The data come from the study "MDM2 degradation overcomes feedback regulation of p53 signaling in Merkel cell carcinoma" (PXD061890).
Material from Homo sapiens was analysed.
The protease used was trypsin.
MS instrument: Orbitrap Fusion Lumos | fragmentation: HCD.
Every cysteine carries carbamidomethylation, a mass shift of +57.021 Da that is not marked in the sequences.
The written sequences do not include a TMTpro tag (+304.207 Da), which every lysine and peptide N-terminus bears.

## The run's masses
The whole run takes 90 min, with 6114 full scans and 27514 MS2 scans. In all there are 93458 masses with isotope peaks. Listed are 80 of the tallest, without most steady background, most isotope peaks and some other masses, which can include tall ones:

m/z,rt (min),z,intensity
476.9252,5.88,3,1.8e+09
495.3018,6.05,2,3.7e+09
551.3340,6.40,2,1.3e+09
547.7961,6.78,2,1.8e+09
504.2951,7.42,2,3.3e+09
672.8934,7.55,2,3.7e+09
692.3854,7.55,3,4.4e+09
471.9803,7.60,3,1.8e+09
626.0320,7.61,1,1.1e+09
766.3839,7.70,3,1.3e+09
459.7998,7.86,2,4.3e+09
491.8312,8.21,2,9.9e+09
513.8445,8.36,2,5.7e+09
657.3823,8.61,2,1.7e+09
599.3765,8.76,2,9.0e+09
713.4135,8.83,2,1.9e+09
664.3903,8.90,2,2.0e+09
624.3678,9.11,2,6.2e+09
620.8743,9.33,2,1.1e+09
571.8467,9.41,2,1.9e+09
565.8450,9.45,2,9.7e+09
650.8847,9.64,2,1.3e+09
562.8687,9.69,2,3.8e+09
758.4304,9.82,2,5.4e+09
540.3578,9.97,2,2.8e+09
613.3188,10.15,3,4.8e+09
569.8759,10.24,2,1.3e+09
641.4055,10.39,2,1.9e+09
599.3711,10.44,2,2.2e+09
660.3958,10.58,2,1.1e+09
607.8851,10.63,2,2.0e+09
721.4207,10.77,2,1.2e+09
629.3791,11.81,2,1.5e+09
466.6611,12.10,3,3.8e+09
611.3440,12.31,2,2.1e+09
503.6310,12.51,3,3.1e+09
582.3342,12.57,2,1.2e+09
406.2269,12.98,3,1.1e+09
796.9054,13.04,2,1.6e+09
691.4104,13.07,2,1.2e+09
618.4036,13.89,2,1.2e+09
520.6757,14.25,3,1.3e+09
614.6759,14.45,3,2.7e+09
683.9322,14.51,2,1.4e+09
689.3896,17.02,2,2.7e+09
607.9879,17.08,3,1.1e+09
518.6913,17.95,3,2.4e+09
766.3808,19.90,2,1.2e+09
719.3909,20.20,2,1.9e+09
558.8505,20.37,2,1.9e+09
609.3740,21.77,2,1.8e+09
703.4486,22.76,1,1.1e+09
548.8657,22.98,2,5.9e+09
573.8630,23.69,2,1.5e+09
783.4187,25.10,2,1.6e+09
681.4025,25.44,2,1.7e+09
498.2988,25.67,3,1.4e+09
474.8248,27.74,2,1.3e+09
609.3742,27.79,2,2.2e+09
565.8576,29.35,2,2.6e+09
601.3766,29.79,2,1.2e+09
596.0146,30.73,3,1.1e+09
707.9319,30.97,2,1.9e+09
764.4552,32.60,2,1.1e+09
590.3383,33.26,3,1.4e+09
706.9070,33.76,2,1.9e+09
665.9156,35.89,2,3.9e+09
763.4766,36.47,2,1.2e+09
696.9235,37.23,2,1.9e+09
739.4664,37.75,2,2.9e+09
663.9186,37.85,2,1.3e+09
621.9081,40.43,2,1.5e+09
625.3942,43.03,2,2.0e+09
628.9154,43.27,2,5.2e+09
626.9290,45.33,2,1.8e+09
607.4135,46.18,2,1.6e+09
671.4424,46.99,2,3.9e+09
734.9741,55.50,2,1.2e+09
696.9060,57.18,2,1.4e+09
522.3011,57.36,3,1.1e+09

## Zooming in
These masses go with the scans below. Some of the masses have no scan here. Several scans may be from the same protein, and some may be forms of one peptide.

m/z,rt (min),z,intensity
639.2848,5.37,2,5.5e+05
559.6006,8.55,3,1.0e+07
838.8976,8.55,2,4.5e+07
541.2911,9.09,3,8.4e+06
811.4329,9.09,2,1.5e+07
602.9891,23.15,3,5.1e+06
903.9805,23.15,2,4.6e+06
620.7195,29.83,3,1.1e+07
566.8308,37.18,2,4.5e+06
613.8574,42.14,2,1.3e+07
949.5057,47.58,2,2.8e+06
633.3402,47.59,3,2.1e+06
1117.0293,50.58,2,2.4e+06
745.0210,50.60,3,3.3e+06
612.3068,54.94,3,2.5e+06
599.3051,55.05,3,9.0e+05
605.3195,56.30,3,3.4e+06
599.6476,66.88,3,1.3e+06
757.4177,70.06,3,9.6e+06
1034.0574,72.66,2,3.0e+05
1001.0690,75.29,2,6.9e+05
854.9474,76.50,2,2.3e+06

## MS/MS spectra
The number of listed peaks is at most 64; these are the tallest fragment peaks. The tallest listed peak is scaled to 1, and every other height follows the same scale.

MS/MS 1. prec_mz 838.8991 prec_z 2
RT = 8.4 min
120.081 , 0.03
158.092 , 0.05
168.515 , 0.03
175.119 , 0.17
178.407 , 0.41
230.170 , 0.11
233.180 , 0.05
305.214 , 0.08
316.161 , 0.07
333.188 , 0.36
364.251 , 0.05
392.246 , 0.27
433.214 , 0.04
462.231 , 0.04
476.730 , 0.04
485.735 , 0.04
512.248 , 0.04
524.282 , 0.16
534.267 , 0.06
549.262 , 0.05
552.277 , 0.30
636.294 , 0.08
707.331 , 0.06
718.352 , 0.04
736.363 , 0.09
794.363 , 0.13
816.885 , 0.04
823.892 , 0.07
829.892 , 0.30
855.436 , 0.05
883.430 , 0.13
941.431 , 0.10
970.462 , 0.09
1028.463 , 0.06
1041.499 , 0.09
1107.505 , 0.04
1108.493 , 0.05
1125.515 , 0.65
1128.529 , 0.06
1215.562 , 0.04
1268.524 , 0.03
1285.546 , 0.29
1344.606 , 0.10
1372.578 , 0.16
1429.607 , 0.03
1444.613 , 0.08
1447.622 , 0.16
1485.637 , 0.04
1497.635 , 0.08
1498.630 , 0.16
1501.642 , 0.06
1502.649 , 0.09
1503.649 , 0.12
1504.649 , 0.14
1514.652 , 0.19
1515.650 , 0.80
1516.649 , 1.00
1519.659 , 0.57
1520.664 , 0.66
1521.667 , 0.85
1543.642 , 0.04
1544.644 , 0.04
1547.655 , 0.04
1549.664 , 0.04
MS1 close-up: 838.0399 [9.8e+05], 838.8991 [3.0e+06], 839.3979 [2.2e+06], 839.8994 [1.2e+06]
Call: SCPSFSASSEGTR
How sure: 99%
Protein: Deoxycytidine kinase (DCK, P27707)
Ion assignments:
120.081,imm F
158.092,y1-NH3
175.119,y1
305.214,cleaved tag
316.161,y3-NH3
333.188,y3
364.251,a1
392.246,b1
462.231,y4
524.282,a2
534.267,b2-H2O
549.262,y5
552.277,b2
636.294,y6
707.331,y7
718.352,b4-H2O
736.363,b4
794.363,y8
829.892,precursor-H2O(2+)
855.436,a5
883.430,b5
941.431,y9
970.462,b6
1028.463,y10
1041.499,b7
1107.505,y11-H2O
1108.493,y11-NH3
1125.515,y11
1128.529,b8
1215.562,b9
1268.524,y12-NH3
1285.546,y12
1344.606,b10

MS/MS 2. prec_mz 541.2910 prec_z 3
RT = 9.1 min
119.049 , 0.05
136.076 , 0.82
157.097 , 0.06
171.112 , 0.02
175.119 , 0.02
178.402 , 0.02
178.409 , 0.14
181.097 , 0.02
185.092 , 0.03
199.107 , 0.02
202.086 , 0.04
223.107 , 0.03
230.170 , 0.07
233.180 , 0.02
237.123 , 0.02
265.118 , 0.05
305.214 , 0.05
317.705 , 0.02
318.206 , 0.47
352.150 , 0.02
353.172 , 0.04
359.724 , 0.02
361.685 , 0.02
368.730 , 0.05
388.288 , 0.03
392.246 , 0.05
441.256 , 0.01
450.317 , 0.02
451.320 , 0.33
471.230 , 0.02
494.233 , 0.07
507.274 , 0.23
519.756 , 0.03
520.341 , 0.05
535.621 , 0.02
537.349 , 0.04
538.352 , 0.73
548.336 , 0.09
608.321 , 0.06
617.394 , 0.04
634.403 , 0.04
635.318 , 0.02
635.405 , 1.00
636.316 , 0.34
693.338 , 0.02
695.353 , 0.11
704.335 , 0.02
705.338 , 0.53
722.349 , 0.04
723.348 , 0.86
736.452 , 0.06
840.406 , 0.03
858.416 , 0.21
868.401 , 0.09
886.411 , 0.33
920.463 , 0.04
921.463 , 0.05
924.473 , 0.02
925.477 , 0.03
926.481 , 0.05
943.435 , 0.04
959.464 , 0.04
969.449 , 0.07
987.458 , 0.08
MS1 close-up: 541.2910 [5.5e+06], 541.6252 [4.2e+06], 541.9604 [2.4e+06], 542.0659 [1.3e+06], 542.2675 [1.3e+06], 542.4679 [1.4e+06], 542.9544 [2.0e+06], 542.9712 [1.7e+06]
Call: SDESYTPSK
How sure: 99%
Protein: Anaphase-promoting complex subunit 10 (ANAPC10, Q9UM13)
Ion assignments:
136.076,imm Y
157.097,internal-PS-CO
171.112,internal-TP-CO
181.097,internal-TP-H2O
185.092,internal-PS
199.107,internal-TP
237.123,internal-YT-CO
265.118,internal-YT
305.214,cleaved tag
318.206,y3(2+)
352.150,internal-SYT
359.724,y4-H2O(2+)
368.730,y4(2+)
392.246,b1
441.256,y5-H2O(2+)
451.320,y1
507.274,b2
520.341,y2-H2O
538.352,y2
608.321,a3
617.394,y3-H2O
635.405,y3
636.316,b3
695.353,a4
705.338,b4-H2O
723.348,b4
736.452,y4
858.416,a5
868.401,b5-H2O
886.411,b5
959.464,a6
969.449,b6-H2O
987.458,b6

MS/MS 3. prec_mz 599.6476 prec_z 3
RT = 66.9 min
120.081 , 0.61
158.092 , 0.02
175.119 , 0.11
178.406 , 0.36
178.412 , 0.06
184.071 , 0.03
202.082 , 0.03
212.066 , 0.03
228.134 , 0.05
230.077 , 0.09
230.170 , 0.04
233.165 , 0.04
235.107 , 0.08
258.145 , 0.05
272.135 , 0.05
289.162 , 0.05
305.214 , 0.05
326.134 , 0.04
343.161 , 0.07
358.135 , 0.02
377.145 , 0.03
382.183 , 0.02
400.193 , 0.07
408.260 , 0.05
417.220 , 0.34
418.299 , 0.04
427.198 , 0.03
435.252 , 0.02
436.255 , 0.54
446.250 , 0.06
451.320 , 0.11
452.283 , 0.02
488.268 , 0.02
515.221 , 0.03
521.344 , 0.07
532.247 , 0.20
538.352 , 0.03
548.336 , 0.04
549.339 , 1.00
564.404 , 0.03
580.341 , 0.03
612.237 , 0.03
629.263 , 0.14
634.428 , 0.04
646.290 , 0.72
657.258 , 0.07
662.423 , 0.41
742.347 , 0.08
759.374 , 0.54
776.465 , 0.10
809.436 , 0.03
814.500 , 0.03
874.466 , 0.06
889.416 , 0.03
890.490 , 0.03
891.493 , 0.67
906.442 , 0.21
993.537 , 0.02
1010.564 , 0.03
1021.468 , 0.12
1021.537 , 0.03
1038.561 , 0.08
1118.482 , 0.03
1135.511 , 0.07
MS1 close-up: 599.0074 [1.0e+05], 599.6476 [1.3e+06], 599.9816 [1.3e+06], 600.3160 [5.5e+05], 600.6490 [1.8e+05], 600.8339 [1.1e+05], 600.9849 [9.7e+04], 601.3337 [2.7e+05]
Call: MLLNDFLNDQNR
How sure: 99%
Protein: Hydroxymethylglutaryl-CoA synthase, cytoplasmic (HMGCS1, Q01581)
Ion assignments:
120.081,imm F
158.092,y1-NH3
175.119,y1
202.082,internal-ND-CO
228.134,internal-LN
230.077,internal-ND
272.135,y2-NH3
289.162,y2
305.214,cleaved tag
343.161,internal-LND
358.135,internal-NDQ
377.145,internal-NDF
400.193,y3-NH3
408.260,a1
417.220,y3
436.255,b1
515.221,y4-NH3
521.344,a2
532.247,y4
549.339,b2
629.263,y5-NH3
634.428,a3
646.290,y5
662.423,b3
742.347,y6-NH3
759.374,y6
776.465,b4
874.466,b5-NH3
889.416,y7-NH3
891.493,b5
906.442,y7
1010.564,a6
1021.468,y8
1021.537,b6-NH3
1038.561,b6
1118.482,y9-NH3
1135.511,y9

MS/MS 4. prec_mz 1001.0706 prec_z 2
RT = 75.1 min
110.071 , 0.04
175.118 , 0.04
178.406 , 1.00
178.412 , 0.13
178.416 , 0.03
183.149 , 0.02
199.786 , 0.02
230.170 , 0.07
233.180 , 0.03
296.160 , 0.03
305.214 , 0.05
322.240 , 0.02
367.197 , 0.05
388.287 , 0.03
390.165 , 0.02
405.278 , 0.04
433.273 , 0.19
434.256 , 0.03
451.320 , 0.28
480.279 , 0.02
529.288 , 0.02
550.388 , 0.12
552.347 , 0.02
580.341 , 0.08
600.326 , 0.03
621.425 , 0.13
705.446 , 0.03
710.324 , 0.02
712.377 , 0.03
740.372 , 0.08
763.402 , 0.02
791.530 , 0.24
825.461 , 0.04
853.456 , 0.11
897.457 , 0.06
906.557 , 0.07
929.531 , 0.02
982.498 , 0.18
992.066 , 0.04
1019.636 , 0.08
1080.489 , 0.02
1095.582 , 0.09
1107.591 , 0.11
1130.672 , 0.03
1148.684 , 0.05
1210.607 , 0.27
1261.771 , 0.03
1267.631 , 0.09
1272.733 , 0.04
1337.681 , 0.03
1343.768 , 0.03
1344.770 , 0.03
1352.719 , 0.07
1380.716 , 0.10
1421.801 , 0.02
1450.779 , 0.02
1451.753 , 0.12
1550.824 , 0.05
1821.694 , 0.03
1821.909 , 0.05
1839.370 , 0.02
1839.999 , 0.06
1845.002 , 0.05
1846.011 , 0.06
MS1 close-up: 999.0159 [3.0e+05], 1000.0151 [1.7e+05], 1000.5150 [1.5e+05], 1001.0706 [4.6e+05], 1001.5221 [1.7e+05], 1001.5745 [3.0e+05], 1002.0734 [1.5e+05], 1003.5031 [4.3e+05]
Call: QFCLELN(+0.98)GLAVK
How sure: 99%
Protein: MOB-like protein phocein (MOB4, Q9Y3A3)
Ion assignments:
305.214,cleaved tag
405.278,a1
433.273,b1
451.320,y1
550.388,y2
552.347,a2
580.341,b2
621.425,y3
712.377,a3
740.372,b3
791.530,y5
825.461,a4
853.456,b4
906.557,y6
982.498,b5
992.066,precursor-H2O(2+)
1019.636,y7
1095.582,b6
1130.672,y8-H2O
1148.684,y8
1210.607,b7
1261.771,y9
1267.631,b8
1352.719,a9
1380.716,b9
1421.801,y10
1451.753,b10
1550.824,b11

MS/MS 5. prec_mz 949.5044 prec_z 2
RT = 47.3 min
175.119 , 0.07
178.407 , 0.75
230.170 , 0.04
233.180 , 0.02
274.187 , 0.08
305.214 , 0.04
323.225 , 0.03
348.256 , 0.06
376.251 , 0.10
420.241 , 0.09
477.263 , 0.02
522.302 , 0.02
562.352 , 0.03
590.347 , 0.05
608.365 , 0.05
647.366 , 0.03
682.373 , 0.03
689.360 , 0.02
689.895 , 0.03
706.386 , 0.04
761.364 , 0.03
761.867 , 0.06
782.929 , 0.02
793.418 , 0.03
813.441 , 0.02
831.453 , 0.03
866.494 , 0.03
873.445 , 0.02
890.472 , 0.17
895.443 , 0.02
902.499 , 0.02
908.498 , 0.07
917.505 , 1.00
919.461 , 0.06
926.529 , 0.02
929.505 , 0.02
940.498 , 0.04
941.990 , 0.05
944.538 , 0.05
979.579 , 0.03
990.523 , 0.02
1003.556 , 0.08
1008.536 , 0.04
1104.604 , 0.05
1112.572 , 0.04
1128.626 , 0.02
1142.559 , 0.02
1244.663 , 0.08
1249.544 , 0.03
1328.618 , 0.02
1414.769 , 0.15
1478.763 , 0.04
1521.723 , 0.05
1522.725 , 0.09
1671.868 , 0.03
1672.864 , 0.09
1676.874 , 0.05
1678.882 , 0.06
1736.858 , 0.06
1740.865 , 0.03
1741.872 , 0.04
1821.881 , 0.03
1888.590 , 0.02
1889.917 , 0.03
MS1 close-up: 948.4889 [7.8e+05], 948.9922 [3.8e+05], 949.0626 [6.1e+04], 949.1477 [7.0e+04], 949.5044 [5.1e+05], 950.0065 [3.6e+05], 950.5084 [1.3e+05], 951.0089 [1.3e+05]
Call: DGLGM(+15.99)TLPSPSFTVR
How sure: 99%
Protein: Histone lysine demethylase PHF8 (PHF8, Q9UPP1)
Ion assignments:
175.119,y1
274.187,y2
305.214,cleaved tag
420.241,b1
477.263,b2
522.302,y4
562.352,a3
590.347,b3
647.366,b4
689.360,y6-NH3
706.386,y6
793.418,y7
831.453,b6-CH4SO
873.445,y8-NH3
890.472,y8
895.443,b6
917.505,precursor-CH4SO(2+)
940.498,precursor-H2O(2+)
944.538,b7-CH4SO
990.523,b7-H2O
1003.556,y9
1008.536,b7
1104.604,y10
1128.626,b9-CH4SO
1244.663,y12-CH4SO
1414.769,y14-CH4SO
1478.763,y14

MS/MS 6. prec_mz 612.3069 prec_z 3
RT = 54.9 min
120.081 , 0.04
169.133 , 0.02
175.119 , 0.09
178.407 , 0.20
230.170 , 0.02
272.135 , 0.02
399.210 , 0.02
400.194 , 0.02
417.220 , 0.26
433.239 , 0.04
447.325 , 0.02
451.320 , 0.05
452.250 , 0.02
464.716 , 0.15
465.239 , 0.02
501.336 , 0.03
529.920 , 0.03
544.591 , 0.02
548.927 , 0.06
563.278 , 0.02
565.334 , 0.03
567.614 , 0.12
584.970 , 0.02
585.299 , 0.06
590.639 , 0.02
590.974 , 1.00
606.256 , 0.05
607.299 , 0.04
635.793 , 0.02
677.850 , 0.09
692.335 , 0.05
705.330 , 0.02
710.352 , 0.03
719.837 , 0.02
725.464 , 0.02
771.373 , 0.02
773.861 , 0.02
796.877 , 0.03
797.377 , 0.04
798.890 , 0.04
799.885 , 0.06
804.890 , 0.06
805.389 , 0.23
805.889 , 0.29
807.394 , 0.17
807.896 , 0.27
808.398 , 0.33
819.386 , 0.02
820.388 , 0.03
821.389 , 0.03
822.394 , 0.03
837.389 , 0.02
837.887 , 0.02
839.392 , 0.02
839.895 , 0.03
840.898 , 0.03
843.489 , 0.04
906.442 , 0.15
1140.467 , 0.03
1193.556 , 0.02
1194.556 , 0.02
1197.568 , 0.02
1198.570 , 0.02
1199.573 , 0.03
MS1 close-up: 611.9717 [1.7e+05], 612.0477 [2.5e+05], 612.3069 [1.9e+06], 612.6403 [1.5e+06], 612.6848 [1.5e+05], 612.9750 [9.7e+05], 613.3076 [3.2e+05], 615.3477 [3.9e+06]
Call: M(+15.99)LLNDFLNDQNR + a sodium ion in place of a proton (+21.982 Da) (site open)
How sure: 40%
Protein: Hydroxymethylglutaryl-CoA synthase, cytoplasmic (HMGCS1, Q01581), if the peptide is right
Ion assignments:
120.081,imm F
175.119,y1
272.135,y2-NH3
399.210,y3-H2O
400.194,y3-NH3
417.220,y3
452.250,b1
501.336,b2-CH4SO
565.334,b2
590.974,precursor-CH4SO(3+)
635.793,y10(2+)
692.335,y11(2+)
906.442,y7
1140.467,y9-NH3

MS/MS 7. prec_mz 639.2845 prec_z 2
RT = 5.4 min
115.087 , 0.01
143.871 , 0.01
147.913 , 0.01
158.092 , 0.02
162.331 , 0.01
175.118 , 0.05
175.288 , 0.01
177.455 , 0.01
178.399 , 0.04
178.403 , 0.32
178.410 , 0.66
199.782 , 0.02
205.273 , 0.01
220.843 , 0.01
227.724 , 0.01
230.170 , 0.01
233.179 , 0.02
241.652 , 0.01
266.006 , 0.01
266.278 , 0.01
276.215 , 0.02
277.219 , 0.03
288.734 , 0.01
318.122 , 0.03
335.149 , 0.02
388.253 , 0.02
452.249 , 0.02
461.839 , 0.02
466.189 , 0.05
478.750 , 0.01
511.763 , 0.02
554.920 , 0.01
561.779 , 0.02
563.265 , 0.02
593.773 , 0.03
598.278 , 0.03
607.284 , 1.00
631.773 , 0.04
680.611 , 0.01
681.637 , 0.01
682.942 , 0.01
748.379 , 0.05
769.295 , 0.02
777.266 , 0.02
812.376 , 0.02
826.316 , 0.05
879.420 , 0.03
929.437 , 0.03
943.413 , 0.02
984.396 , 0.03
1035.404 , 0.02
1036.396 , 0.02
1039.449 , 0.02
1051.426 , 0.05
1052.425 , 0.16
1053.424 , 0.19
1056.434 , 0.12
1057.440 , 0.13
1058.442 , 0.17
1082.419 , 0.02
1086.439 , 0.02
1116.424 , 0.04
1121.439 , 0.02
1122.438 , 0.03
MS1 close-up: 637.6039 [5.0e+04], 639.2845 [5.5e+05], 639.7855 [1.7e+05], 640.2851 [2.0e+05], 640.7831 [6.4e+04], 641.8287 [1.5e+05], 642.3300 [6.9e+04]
Call: M(+15.99)GSSEMCR
How sure: 75%
Protein: AP-1 complex subunit gamma-1 (AP1G1, O43747), if the peptide is right
Ion assignments:
158.092,y1-NH3
175.118,y1
318.122,y2-NH3
335.149,y2
452.249,b1
466.189,y3
607.284,precursor-CH4SO(2+)
748.379,b5-CH4SO
769.295,y6
812.376,b5
826.316,y7
879.420,b6-CH4SO
943.413,b6
1039.449,b7-CH4SO

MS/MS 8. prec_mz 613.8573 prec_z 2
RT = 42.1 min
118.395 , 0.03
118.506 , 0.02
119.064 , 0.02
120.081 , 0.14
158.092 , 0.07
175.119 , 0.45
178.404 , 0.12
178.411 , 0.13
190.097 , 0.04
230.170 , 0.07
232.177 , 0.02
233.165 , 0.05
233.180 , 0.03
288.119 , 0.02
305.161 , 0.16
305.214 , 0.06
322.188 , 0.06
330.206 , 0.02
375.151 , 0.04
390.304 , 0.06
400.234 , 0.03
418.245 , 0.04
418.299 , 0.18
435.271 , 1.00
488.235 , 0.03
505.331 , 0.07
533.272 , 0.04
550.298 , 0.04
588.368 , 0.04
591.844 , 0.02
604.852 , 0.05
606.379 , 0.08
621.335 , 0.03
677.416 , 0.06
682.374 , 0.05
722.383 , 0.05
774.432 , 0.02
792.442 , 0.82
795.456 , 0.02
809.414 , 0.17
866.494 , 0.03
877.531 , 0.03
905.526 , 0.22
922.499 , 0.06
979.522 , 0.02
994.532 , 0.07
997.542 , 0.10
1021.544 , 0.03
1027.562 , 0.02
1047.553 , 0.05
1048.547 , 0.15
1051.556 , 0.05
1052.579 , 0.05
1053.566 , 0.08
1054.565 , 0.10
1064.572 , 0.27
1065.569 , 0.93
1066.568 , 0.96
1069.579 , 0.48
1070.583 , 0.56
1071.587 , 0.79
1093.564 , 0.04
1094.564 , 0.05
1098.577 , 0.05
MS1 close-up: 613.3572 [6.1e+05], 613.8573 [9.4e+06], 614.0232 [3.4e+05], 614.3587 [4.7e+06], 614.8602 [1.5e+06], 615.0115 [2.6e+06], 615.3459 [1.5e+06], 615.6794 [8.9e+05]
Call: LSTADLFR
How sure: 99%
Protein: Histone lysine demethylase PHF8 (PHF8, Q9UPP1)
Ion assignments:
120.081,imm F
158.092,y1-NH3
175.119,y1
288.119,internal-TAD
305.161,y2-NH3
305.214,cleaved tag
322.188,y2
375.151,internal-STAD
390.304,a1
418.245,y3-NH3
418.299,b1
435.271,y3
505.331,b2
533.272,y4-NH3
550.298,y4
588.368,b3-H2O
604.852,precursor-H2O(2+)
606.379,b3
621.335,y5
677.416,b4
722.383,y6
774.432,b5-H2O
792.442,b5
809.414,y7
877.531,a6
905.526,b6

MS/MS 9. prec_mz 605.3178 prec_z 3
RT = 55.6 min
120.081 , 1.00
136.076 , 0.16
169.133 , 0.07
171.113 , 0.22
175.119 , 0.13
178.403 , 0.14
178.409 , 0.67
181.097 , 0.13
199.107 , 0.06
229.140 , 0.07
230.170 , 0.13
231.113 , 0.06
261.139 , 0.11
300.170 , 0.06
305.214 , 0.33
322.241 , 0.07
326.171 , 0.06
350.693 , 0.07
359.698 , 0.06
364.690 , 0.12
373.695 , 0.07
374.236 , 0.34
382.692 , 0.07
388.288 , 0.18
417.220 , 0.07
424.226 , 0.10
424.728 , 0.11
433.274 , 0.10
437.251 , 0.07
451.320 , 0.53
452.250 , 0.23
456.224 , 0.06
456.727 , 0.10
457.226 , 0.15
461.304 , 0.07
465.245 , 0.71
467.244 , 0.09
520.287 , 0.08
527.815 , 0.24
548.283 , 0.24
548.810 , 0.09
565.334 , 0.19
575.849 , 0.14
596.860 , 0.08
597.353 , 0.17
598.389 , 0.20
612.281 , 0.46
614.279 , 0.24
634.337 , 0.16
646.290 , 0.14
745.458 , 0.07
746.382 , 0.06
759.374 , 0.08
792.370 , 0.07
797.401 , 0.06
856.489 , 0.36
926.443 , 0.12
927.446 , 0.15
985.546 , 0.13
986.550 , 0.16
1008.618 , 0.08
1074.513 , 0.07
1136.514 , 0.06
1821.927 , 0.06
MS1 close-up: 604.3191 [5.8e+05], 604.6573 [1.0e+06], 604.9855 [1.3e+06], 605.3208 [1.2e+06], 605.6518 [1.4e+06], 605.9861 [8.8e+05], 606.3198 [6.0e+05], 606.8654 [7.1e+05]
Call: M(+15.99)LLNDFLNDQNR with an M+1 precursor
How sure: 45%
Protein: Hydroxymethylglutaryl-CoA synthase, cytoplasmic (HMGCS1, Q01581), if the peptide is right
Ion assignments:
120.081,imm F
175.119,y1
305.214,cleaved tag
417.220,y3
452.250,b1
565.334,b2
646.290,y5
759.374,y6

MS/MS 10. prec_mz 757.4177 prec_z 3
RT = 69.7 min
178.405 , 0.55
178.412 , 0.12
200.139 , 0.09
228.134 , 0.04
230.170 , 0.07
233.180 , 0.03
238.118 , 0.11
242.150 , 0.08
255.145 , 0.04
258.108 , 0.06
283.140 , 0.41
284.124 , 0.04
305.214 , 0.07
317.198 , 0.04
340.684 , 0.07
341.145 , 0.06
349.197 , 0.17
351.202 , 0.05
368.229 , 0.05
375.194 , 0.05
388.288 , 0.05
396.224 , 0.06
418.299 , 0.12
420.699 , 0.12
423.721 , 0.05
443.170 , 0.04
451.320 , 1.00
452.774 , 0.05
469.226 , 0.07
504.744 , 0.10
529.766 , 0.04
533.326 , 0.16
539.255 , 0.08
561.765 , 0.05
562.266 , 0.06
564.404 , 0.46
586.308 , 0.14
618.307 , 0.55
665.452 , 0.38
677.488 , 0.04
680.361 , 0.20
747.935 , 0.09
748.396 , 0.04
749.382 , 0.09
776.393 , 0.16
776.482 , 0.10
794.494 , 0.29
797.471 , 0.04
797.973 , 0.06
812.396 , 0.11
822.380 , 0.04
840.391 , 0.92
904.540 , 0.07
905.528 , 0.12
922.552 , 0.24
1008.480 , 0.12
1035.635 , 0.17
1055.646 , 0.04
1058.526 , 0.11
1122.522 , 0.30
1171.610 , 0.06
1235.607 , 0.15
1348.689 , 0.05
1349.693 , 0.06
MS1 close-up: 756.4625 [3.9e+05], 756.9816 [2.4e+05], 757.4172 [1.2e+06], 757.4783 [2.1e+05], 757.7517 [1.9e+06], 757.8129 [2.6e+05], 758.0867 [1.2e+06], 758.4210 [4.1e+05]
Call: IDM(+15.99)CPANILQETLK
How sure: 99%
Protein: GTP-binding protein 1 (GTPBP1, O00178)
Ion assignments:
200.139,internal-NI-CO
228.134,internal-NI
242.150,internal-LQ
258.108,internal-QE
283.140,internal-PAN
305.214,cleaved tag
396.224,internal-PANI
418.299,b1
443.170,internal-CPAN
451.320,y1
452.774,y5-H2O(2+)
533.326,b2
564.404,y2
665.452,y3
680.361,b3
776.393,b4-CH4SO
776.482,y4-H2O
794.494,y4
812.396,a4
822.380,b4-H2O
840.391,b4
904.540,y5-H2O
905.528,y5-NH3
922.552,y5
1008.480,b6
1035.635,y6
1058.526,b7-CH4SO
1122.522,b7
1171.610,b8-CH4SO
1235.607,b8
1348.689,b9
1349.693,b9+i

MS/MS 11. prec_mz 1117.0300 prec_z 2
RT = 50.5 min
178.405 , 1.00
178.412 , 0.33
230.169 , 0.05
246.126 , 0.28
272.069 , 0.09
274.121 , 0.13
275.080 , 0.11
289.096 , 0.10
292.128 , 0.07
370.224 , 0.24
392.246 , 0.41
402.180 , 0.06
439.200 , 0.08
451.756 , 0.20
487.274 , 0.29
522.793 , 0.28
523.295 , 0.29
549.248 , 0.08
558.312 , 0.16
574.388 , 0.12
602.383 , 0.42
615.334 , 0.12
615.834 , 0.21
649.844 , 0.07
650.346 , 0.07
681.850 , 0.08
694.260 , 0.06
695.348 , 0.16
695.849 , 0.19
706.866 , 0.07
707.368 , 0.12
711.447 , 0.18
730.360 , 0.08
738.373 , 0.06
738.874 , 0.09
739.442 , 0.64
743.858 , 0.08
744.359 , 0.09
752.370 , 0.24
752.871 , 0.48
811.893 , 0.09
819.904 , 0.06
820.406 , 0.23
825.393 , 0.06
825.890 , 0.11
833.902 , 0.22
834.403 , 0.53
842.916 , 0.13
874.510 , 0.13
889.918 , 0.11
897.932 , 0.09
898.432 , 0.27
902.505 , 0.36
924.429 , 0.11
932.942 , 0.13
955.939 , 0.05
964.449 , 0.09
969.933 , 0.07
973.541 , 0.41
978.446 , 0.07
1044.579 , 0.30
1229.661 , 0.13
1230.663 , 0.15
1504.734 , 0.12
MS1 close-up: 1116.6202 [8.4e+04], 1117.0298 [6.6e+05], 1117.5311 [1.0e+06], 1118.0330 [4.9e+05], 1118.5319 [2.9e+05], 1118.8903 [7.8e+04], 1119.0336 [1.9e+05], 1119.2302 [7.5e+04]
Call: SPLHYAAANCNYQCLF
How sure: 99%
Protein: Serine/threonine-protein phosphatase 6 regulatory ankyrin repeat subunit A (ANKRD28, O15084)
Ion assignments:
392.246,b1
402.180,internal-QCL
439.200,y3
549.248,y4-H2O
558.312,b8(2+)
574.388,a3
602.383,b3
615.334,b9(2+)
695.348,b10(2+)
695.849,b10(2+)+i
711.447,a4
739.442,b4
743.858,b11-NH3(2+)
744.359,b11-NH3(2+)+i
752.370,b11(2+)
825.393,b12-NH3(2+)
825.890,b12-NH3(2+)+i
833.902,b12(2+)
874.510,a5
897.932,b13(2+)
902.505,b5
973.541,b6
1044.579,b7
1229.661,b9
1230.663,b9+i

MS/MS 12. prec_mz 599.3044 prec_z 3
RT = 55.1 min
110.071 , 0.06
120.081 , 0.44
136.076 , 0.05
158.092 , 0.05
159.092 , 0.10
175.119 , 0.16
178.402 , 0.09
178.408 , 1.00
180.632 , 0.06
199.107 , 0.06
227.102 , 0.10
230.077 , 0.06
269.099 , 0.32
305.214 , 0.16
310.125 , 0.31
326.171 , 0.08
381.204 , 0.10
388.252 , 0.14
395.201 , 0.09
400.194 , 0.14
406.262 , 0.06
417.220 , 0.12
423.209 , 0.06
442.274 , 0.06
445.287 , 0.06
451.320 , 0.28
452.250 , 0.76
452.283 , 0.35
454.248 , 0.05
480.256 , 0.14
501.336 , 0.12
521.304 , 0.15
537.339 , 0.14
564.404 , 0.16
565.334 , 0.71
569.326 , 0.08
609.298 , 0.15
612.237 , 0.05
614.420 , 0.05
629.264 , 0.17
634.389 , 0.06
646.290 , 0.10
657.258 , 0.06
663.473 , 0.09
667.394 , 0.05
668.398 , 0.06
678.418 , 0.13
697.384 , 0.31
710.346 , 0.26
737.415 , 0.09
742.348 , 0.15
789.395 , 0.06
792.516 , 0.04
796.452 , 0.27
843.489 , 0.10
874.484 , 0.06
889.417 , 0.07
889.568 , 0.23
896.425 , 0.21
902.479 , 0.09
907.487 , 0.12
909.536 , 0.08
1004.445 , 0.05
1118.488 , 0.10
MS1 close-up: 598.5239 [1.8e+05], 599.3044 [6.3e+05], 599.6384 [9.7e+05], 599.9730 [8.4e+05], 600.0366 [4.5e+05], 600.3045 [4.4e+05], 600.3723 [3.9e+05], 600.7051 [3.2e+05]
Call: no peptide assigned

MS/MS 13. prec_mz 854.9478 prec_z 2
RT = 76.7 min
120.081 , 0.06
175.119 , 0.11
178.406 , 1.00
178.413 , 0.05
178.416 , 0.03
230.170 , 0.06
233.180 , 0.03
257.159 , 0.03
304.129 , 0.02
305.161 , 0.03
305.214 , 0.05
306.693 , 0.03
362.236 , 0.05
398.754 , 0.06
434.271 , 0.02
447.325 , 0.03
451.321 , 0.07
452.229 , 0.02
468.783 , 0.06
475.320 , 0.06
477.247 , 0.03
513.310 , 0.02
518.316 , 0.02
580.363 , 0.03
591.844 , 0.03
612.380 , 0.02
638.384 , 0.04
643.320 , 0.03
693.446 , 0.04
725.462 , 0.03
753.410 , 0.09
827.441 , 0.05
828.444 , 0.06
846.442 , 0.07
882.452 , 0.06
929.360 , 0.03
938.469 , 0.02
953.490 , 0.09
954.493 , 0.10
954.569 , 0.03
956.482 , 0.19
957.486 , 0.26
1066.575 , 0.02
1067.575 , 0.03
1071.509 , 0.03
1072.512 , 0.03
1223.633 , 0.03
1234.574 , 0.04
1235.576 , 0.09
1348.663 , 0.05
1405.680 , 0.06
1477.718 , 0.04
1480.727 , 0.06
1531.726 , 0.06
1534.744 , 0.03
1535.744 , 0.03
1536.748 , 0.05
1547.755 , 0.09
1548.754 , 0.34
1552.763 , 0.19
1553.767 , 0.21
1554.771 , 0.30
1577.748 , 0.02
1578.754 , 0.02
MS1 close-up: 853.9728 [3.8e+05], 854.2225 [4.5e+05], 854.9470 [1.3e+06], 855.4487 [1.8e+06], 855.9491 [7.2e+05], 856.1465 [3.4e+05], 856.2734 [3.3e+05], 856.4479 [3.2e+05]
Call: GIYDEAISSFFR
How sure: 99%
Protein: Tubulin epsilon chain (TUBE1, Q9UJT0)
Ion assignments:
120.081,imm F
175.119,y1
305.161,y2-NH3
305.214,cleaved tag
362.236,b1
447.325,a2
452.229,y3-NH3
475.320,b2
638.384,b3
643.320,y5
753.410,b4
827.441,y7
882.452,b5
938.469,y8-H2O
953.490,b6
954.493,b6+i
956.482,y8
1066.575,b7
1071.509,y9
1072.512,y9+i
1234.574,y10
Apparently also in the isolation window: AHVLAASVEQATQNFLEK, 3+, precursor 855.48. Ions: y1 451.321, b2 513.310, y2 580.363, b3 612.380, y3 693.446, b4 725.462, b7 954.569

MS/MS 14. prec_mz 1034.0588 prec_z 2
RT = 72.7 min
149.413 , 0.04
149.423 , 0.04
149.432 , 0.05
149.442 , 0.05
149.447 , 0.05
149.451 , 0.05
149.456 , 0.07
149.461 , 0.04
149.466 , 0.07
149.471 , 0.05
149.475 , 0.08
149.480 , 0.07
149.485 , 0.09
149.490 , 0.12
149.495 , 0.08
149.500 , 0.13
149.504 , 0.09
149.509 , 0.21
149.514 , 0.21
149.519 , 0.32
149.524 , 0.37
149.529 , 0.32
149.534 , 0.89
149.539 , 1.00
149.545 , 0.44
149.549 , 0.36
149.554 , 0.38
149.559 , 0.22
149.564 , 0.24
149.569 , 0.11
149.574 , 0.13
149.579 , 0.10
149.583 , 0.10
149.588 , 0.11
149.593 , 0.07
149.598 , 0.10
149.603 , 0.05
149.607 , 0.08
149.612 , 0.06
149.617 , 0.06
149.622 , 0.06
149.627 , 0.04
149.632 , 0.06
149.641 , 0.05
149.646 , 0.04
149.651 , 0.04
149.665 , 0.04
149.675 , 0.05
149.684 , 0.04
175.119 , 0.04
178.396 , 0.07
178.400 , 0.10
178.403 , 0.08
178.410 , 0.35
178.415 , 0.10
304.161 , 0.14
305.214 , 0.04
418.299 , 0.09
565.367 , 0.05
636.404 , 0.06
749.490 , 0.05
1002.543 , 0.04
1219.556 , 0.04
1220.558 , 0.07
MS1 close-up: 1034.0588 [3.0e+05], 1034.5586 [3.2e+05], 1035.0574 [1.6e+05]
Call: LFALVGSGASVNDLDER
How sure: 45%
Protein: Serine/threonine-protein phosphatase 6 regulatory ankyrin repeat subunit A (ANKRD28, O15084), if the peptide is right
Ion assignments:
175.119,y1
304.161,y2
305.214,cleaved tag
418.299,b1
565.367,b2
636.404,b3
749.490,b4
1219.556,y12

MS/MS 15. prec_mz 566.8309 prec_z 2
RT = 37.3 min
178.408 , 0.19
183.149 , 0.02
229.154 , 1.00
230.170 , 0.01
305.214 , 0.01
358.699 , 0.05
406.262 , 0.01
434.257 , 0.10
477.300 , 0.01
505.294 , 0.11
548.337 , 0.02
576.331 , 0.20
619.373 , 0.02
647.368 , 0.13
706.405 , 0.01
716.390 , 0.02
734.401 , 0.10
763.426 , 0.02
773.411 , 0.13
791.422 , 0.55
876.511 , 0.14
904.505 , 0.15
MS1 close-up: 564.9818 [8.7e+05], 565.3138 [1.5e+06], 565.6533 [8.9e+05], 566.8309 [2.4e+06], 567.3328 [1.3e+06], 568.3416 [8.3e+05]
Call: EAAASGLPL
How sure: 99%
Protein: Thioredoxin domain-containing protein 12 (TXNDC12, O95881)
Ion assignments:
229.154,y2
305.214,cleaved tag
406.262,a1
434.257,b1
477.300,a2
505.294,b2
548.337,a3
576.331,b3
619.373,a4
647.368,b4
706.405,a5
716.390,b5-H2O
734.401,b5
763.426,a6
773.411,b6-H2O
791.422,b6
876.511,a7
904.505,b7

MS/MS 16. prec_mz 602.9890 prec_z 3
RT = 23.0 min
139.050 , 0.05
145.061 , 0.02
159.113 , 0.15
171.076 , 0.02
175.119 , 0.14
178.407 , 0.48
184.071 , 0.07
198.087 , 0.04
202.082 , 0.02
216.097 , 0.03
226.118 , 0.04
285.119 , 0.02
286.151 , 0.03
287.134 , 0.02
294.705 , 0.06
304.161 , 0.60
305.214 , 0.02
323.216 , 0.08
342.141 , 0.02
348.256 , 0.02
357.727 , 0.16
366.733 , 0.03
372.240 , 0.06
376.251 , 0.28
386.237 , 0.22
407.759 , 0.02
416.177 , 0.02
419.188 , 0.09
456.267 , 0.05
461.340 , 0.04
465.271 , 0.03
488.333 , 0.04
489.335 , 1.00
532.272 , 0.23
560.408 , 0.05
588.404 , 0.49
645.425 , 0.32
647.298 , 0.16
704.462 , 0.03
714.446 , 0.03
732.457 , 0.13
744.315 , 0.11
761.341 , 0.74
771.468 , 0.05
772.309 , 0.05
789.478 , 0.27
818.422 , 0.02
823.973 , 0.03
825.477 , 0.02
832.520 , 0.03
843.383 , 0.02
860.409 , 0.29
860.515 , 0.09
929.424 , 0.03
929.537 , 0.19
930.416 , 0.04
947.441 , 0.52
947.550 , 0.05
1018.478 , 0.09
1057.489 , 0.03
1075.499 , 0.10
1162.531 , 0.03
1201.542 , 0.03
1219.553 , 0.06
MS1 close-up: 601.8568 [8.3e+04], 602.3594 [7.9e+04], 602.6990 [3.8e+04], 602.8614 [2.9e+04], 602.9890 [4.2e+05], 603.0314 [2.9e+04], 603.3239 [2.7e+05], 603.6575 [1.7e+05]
Call: ALVGSGASVNDLDER
How sure: 99%
Protein: Serine/threonine-protein phosphatase 6 regulatory ankyrin repeat subunit A (ANKRD28, O15084)
Ion assignments:
145.061,internal-GS
175.119,y1
184.071,internal-GSG-H2O
198.087,internal-SGA-H2O
202.082,internal-GSG
216.097,internal-SGA
286.151,y2-H2O
287.134,y2-NH3
304.161,y2
305.214,cleaved tag
348.256,a1
376.251,b1
416.177,internal-SVND
419.188,y3
461.340,a2
489.335,b2
532.272,y4
560.408,a3
588.404,b3
645.425,b4
647.298,y5
704.462,a5
714.446,b5-H2O
732.457,b5
744.315,y6-NH3
761.341,y6
771.468,b6-H2O
789.478,b6
832.520,a7
843.383,y7-NH3
860.409,y7
860.515,b7
929.424,y8-H2O
929.537,b8-H2O
930.416,y8-NH3
947.441,y8
947.550,b8
1018.478,y9
1057.489,y10-H2O
1075.499,y10
1162.531,y11
1201.542,y12-H2O
1219.553,y12

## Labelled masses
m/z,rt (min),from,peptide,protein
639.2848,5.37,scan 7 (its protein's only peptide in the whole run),M(+15.99)GSSEMCR (uncertain),"AP1G1, if the peptide is right (rests on one peptide)"
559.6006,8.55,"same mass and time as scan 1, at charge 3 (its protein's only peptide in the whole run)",SCPSFSASSEGTR,DCK (rests on one peptide)
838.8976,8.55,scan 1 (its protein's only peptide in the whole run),SCPSFSASSEGTR,DCK (rests on one peptide)
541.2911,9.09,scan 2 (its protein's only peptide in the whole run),SDESYTPSK,ANAPC10 (rests on one peptide)
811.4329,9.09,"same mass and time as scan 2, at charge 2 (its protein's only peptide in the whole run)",SDESYTPSK,ANAPC10 (rests on one peptide)
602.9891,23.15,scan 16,ALVGSGASVNDLDER,ANKRD28
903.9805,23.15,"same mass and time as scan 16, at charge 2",ALVGSGASVNDLDER,ANKRD28
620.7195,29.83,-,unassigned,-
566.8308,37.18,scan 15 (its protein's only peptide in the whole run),EAAASGLPL,TXNDC12 (rests on one peptide)
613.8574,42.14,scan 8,LSTADLFR,PHF8
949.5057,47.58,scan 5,DGLGM(+15.99)TLPSPSFTVR,PHF8
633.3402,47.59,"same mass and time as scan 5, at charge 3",DGLGM(+15.99)TLPSPSFTVR,PHF8
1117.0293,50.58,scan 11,SPLHYAAANCNYQCLF,ANKRD28
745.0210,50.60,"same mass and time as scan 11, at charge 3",SPLHYAAANCNYQCLF,ANKRD28
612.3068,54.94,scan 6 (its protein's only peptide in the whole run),"M(+15.99)LLNDFLNDQNR and a sodium ion in place of a proton (+21.982 Da), position not fixed by the fragments (only a guess)","HMGCS1, if the peptide is right (rests on one peptide)"
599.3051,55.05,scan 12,unassigned,-
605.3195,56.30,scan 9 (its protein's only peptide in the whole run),M(+15.99)LLNDFLNDQNR with an M+1 precursor (only a guess),"HMGCS1, if the peptide is right (rests on one peptide)"
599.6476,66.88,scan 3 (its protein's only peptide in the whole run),MLLNDFLNDQNR,HMGCS1 (rests on one peptide)
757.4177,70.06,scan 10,IDM(+15.99)CPANILQETLK,GTPBP1
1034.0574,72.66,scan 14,LFALVGSGASVNDLDER (only a guess),"ANKRD28, if the peptide is right"
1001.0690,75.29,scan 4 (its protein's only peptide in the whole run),QFCLELN(+0.98)GLAVK,MOB4 (rests on one peptide)
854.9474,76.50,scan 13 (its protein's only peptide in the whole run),GIYDEAISSFFR,TUBE1 (rests on one peptide)

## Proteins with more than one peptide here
- Scans 5 and 8: 2 peptides of Histone lysine demethylase PHF8 (PHF8, Q9UPP1). These scans cover residues 167-181 and 389-396 of its 1060 residues.
- Scans 11 and 16: 2 peptides of Serine/threonine-protein phosphatase 6 regulatory ankyrin repeat subunit A (ANKRD28, O15084). These scans cover residues 440-470 of its 1053 residues. Scan 14 may belong here too.